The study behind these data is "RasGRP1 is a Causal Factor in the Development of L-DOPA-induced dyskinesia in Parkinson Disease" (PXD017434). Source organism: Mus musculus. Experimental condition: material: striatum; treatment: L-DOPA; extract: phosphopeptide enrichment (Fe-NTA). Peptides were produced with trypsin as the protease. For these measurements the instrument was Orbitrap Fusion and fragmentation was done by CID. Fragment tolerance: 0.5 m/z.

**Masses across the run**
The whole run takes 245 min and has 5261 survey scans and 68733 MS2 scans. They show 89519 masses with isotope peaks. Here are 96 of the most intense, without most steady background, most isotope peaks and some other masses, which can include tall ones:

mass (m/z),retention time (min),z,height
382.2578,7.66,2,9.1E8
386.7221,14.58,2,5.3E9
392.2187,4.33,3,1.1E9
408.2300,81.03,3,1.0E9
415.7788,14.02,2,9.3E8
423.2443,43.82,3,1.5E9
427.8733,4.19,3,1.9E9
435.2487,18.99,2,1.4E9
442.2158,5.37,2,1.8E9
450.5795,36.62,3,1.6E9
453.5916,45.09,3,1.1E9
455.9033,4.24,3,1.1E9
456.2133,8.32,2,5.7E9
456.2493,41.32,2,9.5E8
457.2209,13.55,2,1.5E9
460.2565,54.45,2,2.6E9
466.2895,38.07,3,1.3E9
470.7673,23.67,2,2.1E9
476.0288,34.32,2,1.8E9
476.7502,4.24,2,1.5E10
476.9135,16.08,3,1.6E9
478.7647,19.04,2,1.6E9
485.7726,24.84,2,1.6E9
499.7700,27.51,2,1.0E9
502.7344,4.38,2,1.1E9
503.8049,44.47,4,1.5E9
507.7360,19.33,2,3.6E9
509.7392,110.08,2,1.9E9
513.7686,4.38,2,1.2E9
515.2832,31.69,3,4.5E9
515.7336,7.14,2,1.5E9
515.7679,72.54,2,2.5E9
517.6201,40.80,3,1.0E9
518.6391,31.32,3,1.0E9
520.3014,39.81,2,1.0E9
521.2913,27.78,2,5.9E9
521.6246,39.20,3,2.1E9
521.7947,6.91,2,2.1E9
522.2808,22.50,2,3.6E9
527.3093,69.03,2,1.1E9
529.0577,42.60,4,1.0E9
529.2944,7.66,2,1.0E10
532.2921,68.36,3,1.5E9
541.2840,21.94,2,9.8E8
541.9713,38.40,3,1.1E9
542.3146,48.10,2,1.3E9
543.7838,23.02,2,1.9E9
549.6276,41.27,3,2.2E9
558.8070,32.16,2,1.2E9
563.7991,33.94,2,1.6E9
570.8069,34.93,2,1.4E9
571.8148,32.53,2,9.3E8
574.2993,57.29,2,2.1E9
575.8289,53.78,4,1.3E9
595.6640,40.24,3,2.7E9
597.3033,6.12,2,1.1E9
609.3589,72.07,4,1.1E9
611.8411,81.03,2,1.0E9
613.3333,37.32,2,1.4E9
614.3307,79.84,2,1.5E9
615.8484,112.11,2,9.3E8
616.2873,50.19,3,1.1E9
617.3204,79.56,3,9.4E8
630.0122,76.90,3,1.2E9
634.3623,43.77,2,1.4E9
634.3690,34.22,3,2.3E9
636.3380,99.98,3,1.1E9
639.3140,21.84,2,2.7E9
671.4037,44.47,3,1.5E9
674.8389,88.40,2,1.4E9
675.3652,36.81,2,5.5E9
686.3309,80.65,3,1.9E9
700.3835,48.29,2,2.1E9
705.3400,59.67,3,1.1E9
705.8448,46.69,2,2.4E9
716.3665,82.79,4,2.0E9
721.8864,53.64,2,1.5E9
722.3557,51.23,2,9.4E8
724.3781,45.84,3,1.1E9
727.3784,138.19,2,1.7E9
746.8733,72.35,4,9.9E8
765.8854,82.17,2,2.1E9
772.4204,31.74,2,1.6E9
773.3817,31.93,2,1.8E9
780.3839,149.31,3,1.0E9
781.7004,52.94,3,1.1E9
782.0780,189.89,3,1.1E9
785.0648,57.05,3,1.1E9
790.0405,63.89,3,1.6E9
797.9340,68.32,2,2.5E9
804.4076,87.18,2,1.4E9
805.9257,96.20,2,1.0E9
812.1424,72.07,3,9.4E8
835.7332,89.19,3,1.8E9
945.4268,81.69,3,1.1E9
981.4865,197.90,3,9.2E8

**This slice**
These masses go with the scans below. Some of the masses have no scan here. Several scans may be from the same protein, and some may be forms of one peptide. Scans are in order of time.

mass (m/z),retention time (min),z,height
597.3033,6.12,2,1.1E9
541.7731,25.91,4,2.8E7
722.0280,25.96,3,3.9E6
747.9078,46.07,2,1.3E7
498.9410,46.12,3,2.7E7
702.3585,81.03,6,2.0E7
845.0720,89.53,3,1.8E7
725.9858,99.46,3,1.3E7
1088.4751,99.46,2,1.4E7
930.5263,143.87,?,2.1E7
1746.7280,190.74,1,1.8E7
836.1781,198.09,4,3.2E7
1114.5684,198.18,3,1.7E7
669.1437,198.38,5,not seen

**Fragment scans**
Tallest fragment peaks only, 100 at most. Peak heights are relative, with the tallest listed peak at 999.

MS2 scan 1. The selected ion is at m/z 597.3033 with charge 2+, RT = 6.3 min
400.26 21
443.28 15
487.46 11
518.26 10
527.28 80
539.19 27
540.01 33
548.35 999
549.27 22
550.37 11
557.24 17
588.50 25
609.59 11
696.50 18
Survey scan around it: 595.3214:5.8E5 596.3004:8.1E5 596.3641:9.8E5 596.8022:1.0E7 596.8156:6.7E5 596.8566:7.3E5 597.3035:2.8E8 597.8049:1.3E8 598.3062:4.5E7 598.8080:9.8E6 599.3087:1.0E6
Fragment annotation: 400.26 (y3+ +PQR) | 696.50 (b5-H3PO4+) | 548.35 (prec-H3PO4++) | 588.50 (prec-H2O++)
Peptide: [TMT6plex]-GRPSS[Phospho]PQR (weak); [TMT6plex]-GRPS[Phospho]SPQR (very weak)
The doubt is over which residue is modified.

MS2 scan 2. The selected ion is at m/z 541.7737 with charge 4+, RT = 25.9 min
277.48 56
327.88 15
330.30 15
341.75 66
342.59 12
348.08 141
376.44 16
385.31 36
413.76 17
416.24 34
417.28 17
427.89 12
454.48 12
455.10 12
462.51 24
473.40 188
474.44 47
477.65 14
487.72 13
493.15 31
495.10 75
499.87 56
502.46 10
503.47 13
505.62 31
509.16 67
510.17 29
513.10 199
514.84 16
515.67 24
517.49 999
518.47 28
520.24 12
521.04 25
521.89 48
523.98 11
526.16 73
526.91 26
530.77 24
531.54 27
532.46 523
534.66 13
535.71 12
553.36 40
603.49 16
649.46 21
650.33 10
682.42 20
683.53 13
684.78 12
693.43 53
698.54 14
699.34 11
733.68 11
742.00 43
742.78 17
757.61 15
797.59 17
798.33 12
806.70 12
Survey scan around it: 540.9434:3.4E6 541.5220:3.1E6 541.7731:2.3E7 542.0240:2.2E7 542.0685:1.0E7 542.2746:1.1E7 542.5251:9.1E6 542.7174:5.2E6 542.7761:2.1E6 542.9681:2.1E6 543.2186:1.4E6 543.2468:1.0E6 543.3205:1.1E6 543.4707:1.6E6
Fragment annotation: 473.40 (y2+ +PK[TMT6plex]) | 742.00 (y10++) | 416.24 (b2+ +[TMT6plex]-SV) | 553.36 (b3+ +H) | 682.42 (b4+ +E) | 499.87 (y6-H3PO4++) | 649.46 (y9-H3PO4++) | 517.49 (prec-H3PO4++++) | 474.44 (y2+ 13C)
Peptide: [TMT6plex]-SVHESGQNHRYS[Phospho]PK[TMT6plex] (strong)

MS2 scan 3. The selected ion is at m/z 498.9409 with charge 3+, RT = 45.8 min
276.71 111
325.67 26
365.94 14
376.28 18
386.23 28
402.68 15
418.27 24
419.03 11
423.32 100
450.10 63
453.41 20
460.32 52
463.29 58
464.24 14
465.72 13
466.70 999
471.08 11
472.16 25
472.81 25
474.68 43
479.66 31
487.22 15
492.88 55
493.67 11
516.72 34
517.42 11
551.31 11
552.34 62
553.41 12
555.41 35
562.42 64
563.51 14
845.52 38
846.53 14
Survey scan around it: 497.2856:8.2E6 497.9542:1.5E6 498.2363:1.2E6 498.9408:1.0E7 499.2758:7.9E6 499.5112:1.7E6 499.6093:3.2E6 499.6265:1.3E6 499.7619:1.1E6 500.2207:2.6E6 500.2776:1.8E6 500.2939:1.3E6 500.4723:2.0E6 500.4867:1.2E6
Fragment annotation: 463.29 (y2+ +SK[TMT6plex]) | 562.42 (y3+ +V) | 845.52 (y6+ +PGE) | 423.32 (y6++) | 555.41 (y8++ +PS[Phospho]) | 386.23 (b1+ +[TMT6plex]-R) | 516.72 (b7++) | 552.34 (b3-H3PO4+) | 276.71 (b3-H3PO4++) | 418.27 (b6-H3PO4++) | 466.70 (prec-H3PO4+++) | 464.24 (y2+ 13C) | 553.41 (b3-H3PO4+ 13C) | 563.51 (y3+ 13C) | 846.53 (y6+ 13C)
Peptide: [TMT6plex]-RPS[Phospho]PGEVSK[TMT6plex] (very strong)

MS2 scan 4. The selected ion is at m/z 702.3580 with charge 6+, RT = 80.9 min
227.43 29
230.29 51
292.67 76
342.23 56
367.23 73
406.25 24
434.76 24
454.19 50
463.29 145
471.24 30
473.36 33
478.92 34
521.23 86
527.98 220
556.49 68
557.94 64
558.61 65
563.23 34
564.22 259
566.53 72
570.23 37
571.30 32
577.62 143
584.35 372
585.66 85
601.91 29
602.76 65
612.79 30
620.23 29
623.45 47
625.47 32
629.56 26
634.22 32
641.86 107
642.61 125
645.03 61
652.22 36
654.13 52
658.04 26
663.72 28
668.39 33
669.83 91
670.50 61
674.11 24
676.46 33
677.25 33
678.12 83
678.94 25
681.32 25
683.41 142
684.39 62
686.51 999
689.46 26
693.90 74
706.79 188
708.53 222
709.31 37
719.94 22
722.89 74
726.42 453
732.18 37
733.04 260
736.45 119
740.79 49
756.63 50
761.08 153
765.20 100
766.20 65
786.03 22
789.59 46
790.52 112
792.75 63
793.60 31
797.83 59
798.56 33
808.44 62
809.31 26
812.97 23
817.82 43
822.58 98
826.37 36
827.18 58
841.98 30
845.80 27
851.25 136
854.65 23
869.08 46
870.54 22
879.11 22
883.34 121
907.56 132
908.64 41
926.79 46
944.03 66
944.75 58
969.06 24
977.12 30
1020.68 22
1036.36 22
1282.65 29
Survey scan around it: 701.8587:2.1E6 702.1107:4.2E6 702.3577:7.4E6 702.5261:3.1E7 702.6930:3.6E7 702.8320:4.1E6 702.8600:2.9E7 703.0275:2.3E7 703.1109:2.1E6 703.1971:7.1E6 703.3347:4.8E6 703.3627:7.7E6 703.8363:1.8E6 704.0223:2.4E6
Fragment annotation: none made
Peptide: unidentified

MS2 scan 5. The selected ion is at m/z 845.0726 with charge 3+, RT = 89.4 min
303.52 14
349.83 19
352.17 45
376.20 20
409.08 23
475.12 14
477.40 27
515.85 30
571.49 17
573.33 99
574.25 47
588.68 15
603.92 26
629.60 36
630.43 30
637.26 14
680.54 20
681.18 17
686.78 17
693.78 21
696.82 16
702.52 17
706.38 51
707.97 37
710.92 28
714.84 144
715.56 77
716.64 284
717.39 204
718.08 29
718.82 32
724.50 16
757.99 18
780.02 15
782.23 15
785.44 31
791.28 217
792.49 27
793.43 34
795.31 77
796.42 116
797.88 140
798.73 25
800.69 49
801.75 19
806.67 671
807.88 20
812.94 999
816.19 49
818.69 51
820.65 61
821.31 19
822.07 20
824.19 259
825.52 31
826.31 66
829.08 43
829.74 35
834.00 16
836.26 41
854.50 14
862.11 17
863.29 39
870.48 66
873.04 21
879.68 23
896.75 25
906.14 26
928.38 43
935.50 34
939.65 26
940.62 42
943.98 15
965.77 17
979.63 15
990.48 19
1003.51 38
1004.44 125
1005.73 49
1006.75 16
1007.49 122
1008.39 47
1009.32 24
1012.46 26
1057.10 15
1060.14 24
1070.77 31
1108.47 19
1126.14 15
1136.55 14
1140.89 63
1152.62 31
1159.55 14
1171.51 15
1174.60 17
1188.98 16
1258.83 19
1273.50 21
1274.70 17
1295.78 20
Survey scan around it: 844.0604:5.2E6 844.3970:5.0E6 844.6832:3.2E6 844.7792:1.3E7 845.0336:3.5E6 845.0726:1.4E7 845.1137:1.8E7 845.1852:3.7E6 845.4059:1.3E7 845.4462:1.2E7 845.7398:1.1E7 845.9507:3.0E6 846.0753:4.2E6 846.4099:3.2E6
Fragment annotation: 795.31 (y8+) | 1007.49 (y10+ +PD) | 573.33 (b7++) | 706.38 (y7-H2O+) | 714.84 (b10-H3PO4++) | 935.50 (b15-H3PO4++) | 1008.39 (y10+ 13C)
Peptide: [TMT6plex]-K[TMT6plex]DLTGGDLTS[Phospho]PDASASSC[Carbamidomethyl]GR (very strong)

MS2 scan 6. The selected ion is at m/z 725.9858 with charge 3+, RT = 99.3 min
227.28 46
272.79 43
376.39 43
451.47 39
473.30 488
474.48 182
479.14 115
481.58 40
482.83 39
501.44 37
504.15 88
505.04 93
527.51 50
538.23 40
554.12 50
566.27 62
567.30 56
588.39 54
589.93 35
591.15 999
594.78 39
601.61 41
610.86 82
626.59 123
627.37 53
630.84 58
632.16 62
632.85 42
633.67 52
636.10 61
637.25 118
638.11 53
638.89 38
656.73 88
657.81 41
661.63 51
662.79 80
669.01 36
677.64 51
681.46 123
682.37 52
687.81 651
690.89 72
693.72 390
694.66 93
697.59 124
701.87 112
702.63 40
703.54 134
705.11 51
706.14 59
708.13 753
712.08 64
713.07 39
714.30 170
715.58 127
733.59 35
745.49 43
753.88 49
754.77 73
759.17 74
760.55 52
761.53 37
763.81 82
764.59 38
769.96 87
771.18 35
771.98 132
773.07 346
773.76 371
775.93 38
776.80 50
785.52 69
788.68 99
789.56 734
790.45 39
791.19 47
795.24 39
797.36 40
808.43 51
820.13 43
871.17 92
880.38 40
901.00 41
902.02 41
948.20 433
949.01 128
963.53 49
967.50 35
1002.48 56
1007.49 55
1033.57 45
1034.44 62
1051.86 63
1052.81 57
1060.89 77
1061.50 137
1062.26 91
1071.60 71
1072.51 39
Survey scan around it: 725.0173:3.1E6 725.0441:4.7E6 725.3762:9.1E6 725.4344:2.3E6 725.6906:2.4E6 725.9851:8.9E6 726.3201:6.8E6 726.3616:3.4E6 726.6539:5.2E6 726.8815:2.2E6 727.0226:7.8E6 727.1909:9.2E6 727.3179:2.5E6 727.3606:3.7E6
Fragment annotation: 479.14 (y4+) | 566.27 (y5+ +S) | 637.25 (y6+ +A) | 795.24 (y8+ +AS) | 1007.49 (y10+ +PD) | 504.15 (y10++) | 1002.48 (b8+) | 703.54 (y14-H3PO4++) | 771.98 (y15-H2O++) | 1071.60 (b9-H3PO4+) | 693.72 (prec-H3PO4+++) | 638.11 (y6+ 13C) | 1072.51 (b9-H3PO4+ 13C)
Peptide: [TMT6plex]-DLTGGDLTS[Phospho]PDASASSC[Carbamidomethyl]GR (strong)

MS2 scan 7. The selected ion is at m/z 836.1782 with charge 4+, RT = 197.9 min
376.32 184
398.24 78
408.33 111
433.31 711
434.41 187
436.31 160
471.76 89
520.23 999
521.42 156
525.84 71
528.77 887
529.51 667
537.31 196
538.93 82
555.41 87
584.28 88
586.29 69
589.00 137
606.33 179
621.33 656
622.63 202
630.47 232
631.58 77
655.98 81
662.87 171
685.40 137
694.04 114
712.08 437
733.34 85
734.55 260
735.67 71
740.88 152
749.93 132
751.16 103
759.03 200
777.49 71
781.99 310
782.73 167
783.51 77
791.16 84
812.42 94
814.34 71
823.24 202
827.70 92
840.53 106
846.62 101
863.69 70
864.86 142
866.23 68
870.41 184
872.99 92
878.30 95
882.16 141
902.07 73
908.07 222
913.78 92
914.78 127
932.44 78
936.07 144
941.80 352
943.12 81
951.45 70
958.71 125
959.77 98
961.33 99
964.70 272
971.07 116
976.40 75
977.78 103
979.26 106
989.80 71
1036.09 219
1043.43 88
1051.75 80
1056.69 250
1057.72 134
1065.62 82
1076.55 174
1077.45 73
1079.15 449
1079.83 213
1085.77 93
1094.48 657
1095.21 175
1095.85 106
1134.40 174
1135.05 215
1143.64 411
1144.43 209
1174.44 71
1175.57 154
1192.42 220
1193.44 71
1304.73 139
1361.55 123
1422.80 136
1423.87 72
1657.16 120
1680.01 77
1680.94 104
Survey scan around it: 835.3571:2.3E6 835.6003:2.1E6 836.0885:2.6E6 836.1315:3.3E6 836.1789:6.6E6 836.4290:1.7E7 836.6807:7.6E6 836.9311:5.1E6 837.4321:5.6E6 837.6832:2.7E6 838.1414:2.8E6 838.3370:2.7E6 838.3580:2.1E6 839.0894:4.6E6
Fragment annotation: 376.32 (y1+ +K[TMT6plex]) | 433.31 (y2+ +G) | 520.23 (y3+ +S) | 621.33 (y4+ +T) | 734.55 (y5+ +L) | 1056.69 (y9+) | 528.77 (y9++) | 694.04 (y12++ +NSE) | 1174.44 (y21++) | 630.47 (b4+) | 1094.48 (b8+) | 1422.80 (b11+ +SQL) | 712.08 (b11++) | 1680.01 (b14+ +SAV) | 840.53 (b14++) | 1079.15 (b18++) | 1143.64 (b19++ +E) | 1192.42 (b20++ +P) | 1304.73 (b23++ +PGA) | 1361.55 (b24++ +L) | 951.45 (y17-H2O++) | 1076.55 (b8-H2O+) | 434.41 (y2+ 13C) | 521.42 (y3+ 13C) | 631.58 (b4+ 13C) | 735.67 (y5+ 13C) | 1057.72 (y9+ 13C) | 1077.45 (b8-H2O+ 13C) | 1423.87 (b11+ 13C)
Peptide: [TMT6plex]-TEAVS[Phospho]PTVSQLSAVFENSEPPGALTSGK[TMT6plex] (moderate); [TMT6plex]-TEAVSPTVS[Phospho]QLSAVFENSEPPGALTSGK[TMT6plex] (very weak); [TMT6plex]-TEAVSPT[Phospho]VSQLSAVFENSEPPGALTSGK[TMT6plex] (very weak)
The doubt is over which residue is modified.

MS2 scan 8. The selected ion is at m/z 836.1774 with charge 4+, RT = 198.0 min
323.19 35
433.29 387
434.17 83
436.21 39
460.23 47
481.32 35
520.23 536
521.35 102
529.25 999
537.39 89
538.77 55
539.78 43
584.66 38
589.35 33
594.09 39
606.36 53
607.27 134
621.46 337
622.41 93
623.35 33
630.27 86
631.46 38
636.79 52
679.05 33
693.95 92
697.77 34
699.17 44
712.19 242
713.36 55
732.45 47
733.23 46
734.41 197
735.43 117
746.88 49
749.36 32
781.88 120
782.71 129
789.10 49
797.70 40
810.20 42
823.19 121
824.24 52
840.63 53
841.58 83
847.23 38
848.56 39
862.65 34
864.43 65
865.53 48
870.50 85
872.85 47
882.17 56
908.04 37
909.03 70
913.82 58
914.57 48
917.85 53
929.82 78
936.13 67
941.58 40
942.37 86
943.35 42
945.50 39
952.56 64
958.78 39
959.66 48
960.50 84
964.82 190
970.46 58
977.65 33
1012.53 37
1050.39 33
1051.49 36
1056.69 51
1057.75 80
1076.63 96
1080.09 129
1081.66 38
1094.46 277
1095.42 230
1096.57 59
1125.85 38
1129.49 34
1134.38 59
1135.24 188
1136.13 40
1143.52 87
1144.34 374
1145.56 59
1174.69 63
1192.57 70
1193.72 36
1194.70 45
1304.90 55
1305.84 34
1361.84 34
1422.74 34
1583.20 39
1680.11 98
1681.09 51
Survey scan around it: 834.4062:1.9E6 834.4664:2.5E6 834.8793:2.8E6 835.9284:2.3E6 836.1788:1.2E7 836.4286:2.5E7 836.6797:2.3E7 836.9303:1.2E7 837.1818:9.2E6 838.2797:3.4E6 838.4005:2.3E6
Fragment annotation: 433.29 (y2+ +GK[TMT6plex]) | 520.23 (y3+ +S) | 621.46 (y4+ +T) | 734.41 (y5+ +L) | 862.65 (y7+ +GA) | 959.66 (y8+ +P) | 1056.69 (y9+ +P) | 529.25 (y9++) | 693.95 (y12++ +NSE) | 960.50 (y17++) | 460.23 (b2+ +[TMT6plex]-TE) | 630.27 (b4+ +AV) | 1094.46 (b8+) | 1422.74 (b11+ +SQL) | 941.58 (y8-H2O+) | 942.37 (y8-NH3+) | 823.19 (y14-H2O++) | 1076.63 (b8-H2O+) | 1143.52 (b19++ or b20-H3PO4++) | 434.17 (y2+ 13C) | 521.35 (y3+ 13C) | 622.41 (y4+ 13C) | 631.46 (b4+ 13C) | 735.43 (y5+ 13C) | 943.35 (y8-NH3+ 13C) | 1095.42 (b8+ 13C)
Peptide: [TMT6plex]-TEAVS[Phospho]PTVSQLSAVFENSEPPGALTSGK[TMT6plex] (strong)

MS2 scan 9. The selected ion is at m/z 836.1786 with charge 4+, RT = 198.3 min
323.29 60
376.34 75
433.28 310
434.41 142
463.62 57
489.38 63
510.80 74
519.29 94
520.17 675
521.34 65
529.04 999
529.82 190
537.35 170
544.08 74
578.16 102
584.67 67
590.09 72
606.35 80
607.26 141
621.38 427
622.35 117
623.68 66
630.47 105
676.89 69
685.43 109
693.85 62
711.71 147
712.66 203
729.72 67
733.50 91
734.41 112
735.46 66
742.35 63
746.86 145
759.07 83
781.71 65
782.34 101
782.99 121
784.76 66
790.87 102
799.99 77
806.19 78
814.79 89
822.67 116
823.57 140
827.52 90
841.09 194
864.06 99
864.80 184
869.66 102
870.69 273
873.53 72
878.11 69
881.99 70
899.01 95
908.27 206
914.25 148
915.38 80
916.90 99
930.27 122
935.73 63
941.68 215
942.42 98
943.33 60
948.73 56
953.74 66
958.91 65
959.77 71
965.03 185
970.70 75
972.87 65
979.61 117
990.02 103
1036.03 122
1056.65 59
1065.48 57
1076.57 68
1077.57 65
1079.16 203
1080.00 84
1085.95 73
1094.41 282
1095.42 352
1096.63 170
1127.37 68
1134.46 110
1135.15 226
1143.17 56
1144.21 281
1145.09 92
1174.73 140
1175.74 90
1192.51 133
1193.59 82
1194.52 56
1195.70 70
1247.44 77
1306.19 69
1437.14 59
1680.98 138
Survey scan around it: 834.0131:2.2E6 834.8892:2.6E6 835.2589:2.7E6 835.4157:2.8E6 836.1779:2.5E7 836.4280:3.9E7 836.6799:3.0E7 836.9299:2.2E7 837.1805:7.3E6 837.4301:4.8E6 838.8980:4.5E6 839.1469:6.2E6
Same precursor as scan 8 and at about the same time. Shared peaks include scan 8's b4+, y2+, y3+, y4+, y5+, y9+, y9++ and y12++.
Fragment annotation: 376.34 (y1+ +K[TMT6plex]) | 433.28 (y2+ +G) | 520.17 (y3+ +S) | 621.38 (y4+ +T) | 734.41 (y5+ +L) | 1056.65 (y9+) | 529.04 (y9++) | 693.85 (y12++ +NSE) | 916.90 (y16++) | 630.47 (b4+) | 914.25 (b15++) | 1079.16 (b18++ +ENS) | 1192.51 (b20++ +EP) | 942.42 (y8-NH3+) | 1076.57 (b8-H2O+) | 864.80 (b15-H3PO4++) | 1134.46 (b19-H2O++) | 1143.17 (b20-H3PO4++) | 1094.41 (b8+ or b19-H3PO4++) | 521.34 (y3+ 13C) | 622.35 (y4+ 13C) | 735.46 (y5+ 13C) | 943.33 (y8-NH3+ 13C)
Peptide: [TMT6plex]-TEAVS[Phospho]PTVSQLSAVFENSEPPGALTSGK[TMT6plex] (weak); [TMT6plex]-TEAVSPTVS[Phospho]QLSAVFENSEPPGALTSGK[TMT6plex] (very weak)
The doubt is over which residue is modified.

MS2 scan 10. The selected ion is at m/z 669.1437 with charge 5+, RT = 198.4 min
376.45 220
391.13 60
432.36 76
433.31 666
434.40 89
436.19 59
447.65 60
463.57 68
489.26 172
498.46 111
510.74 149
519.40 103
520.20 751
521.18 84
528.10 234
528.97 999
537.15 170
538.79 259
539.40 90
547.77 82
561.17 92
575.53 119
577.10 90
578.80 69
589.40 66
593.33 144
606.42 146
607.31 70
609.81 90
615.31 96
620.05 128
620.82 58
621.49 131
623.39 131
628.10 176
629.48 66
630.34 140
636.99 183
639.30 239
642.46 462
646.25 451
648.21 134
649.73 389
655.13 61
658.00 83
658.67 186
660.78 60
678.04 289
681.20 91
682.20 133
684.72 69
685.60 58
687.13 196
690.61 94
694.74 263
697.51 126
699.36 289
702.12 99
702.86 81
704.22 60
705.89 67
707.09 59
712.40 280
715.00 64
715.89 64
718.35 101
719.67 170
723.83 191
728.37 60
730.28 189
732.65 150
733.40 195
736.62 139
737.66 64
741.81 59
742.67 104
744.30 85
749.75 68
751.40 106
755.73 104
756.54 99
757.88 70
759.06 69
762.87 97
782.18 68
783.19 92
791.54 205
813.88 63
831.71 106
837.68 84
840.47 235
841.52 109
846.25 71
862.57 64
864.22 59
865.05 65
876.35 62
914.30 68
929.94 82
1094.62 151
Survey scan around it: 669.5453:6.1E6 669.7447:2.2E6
Same neutral mass as scan 8, in a different charge state and at about the same time. The peaks in common include that scan's b4+, y2+, y3+, y4+, y7+ and y9++.
Fragment annotation: 376.45 (y1+ +K[TMT6plex]) | 433.31 (y2+ +G) | 520.20 (y3+ +S) | 621.49 (y4+ +T) | 862.57 (y7+ +GAL) | 528.97 (y9++ +PP) | 630.34 (b4+) | 840.47 (b14++) | 699.36 (b5-H3PO4+) | 876.35 (b6-H2O+) | 865.05 (b15-H3PO4++) | 1094.62 (b8+ or b19-H3PO4++) | 649.73 (prec-H3PO4^5) | 434.40 (y2+ 13C) | 521.18 (y3+ 13C)
Peptide: [TMT6plex]-TEAVS[Phospho]PTVSQLSAVFENSEPPGALTSGK[TMT6plex] (moderate)

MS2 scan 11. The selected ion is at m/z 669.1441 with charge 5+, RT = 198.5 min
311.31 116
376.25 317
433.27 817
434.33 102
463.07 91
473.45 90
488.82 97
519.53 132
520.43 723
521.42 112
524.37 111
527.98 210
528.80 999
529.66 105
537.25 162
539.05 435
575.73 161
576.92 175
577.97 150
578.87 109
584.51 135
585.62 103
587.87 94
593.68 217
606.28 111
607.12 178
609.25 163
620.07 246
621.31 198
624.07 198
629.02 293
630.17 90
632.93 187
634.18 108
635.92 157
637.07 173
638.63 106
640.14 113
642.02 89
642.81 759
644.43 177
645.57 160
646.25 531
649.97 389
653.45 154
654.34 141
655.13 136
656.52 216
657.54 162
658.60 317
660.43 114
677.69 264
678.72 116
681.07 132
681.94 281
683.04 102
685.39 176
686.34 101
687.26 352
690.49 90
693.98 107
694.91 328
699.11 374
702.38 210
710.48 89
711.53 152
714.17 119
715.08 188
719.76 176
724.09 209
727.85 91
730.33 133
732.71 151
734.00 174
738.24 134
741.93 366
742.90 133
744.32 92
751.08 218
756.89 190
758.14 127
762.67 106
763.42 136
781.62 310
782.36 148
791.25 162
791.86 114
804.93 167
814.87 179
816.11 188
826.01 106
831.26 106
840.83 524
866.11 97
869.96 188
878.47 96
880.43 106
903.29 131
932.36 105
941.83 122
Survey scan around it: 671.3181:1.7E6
Same neutral mass as scan 8, at another charge. Recurring here: scan 8's y2+, y3+ and y9++.
Fragment annotation: 376.25 (y1+ +K[TMT6plex]) | 433.27 (y2+ +G) | 520.43 (y3+ +S) | 528.80 (y9++) | 840.83 (b14++) | 649.97 (prec-H3PO4^5) | 434.33 (y2+ 13C) | 521.42 (y3+ 13C)
Peptide: [TMT6plex]-TEAVS[Phospho]PTVSQLSAVFENSEPPGALTSGK[TMT6plex] (moderate); [TMT6plex]-TEAVSPTVS[Phospho]QLSAVFENSEPPGALTSGK[TMT6plex] (very weak)
The doubt is over which residue is modified.

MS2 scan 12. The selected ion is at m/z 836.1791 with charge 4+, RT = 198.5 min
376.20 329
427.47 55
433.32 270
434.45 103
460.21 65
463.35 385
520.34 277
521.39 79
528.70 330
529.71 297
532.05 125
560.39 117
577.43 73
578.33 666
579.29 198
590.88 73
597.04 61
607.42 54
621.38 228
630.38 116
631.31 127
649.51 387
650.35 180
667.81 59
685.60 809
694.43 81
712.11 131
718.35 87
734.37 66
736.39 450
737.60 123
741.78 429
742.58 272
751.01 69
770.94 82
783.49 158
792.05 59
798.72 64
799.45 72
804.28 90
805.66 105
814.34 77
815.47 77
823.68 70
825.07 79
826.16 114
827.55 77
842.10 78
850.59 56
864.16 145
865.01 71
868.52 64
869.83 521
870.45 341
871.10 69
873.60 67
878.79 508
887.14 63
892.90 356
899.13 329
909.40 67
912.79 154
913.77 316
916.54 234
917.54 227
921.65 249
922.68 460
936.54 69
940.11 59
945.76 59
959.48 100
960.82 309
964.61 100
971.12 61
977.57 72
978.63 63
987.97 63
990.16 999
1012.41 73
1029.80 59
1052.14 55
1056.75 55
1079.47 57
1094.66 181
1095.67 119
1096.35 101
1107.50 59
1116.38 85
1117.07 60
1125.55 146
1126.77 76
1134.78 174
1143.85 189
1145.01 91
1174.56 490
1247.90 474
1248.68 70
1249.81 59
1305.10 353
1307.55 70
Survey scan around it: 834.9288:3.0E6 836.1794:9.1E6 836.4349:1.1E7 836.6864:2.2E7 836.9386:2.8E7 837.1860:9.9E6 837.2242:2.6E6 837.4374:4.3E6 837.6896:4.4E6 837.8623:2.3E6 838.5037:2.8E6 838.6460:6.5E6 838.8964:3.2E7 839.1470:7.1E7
Same precursor as scan 8. Shared peaks include scan 8's b4+, y2+, y3+, y4+, y5+, y8+, y9+ and y17++.
Fragment annotation: 376.20 (y1+ +K[TMT6plex]) | 433.32 (y2+ +G) | 520.34 (y3+ +S) | 621.38 (y4+ +T) | 734.37 (y5+ +L) | 805.66 (y6+ +A) | 959.48 (y8+ +PG) | 1056.75 (y9+ +P) | 960.82 (y17++) | 1174.56 (y21++) | 460.21 (b2+ +[TMT6plex]-TE) | 630.38 (b4+ +AV) | 913.77 (b15++) | 1143.85 (b19++) | 1305.10 (b23++) | 1134.78 (b19-H2O++) | 1094.66 (b8+ or b19-H3PO4++) | 434.45 (y2+ 13C) | 521.39 (y3+ 13C)
Peptide: [TMT6plex]-TEAVS[Phospho]PTVSQLSAVFENSEPPGALTSGK[TMT6plex] (moderate); [TMT6plex]-TEAVSPTVS[Phospho]QLSAVFENSEPPGALTSGK[TMT6plex] (very weak); [TMT6plex]-TEAVSPT[Phospho]VSQLSAVFENSEPPGALTSGK[TMT6plex] (very weak)
The doubt is over which residue is modified.

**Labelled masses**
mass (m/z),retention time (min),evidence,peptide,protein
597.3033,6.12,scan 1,[TMT6plex]-GRPSS[Phospho]PQR (site uncertain),Ppp1r9a
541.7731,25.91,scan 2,[TMT6plex]-SVHESGQNHRYS[Phospho]PK[TMT6plex],Ppp1r9a
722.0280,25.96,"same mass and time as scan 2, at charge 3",[TMT6plex]-SVHESGQNHRYS[Phospho]PK[TMT6plex],Ppp1r9a
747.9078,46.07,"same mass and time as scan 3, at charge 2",[TMT6plex]-RPS[Phospho]PGEVSK[TMT6plex],Ppp1r9a
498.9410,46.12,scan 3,[TMT6plex]-RPS[Phospho]PGEVSK[TMT6plex],Ppp1r9a
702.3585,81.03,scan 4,not assigned,-
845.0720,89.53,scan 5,[TMT6plex]-K[TMT6plex]DLTGGDLTS[Phospho]PDASASSC[Carbamidomethyl]GR,Ppp1r9a
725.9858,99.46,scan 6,[TMT6plex]-DLTGGDLTS[Phospho]PDASASSC[Carbamidomethyl]GR,Ppp1r9a
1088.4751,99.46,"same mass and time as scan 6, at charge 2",[TMT6plex]-DLTGGDLTS[Phospho]PDASASSC[Carbamidomethyl]GR,Ppp1r9a
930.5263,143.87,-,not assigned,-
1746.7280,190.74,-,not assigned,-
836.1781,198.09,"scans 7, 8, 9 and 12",[TMT6plex]-TEAVS[Phospho]PTVSQLSAVFENSEPPGALTSGK[TMT6plex],Ppp1r9a
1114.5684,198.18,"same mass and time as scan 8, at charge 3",[TMT6plex]-TEAVS[Phospho]PTVSQLSAVFENSEPPGALTSGK[TMT6plex],Ppp1r9a
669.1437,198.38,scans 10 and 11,[TMT6plex]-TEAVS[Phospho]PTVSQLSAVFENSEPPGALTSGK[TMT6plex] (uncertain),"Ppp1r9a, if the peptide is right"

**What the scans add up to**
- Scans 1, 2, 3, 5, 6, 7, 8, 9 and 12: 6 peptides of Neurabin-1 (Ppp1r9a, H3BJD6). These scans cover residues 91-98, 149-162, 195-222, 363-382 and 839-847 of its 1292 residues. Scans 10 and 11 may belong here too.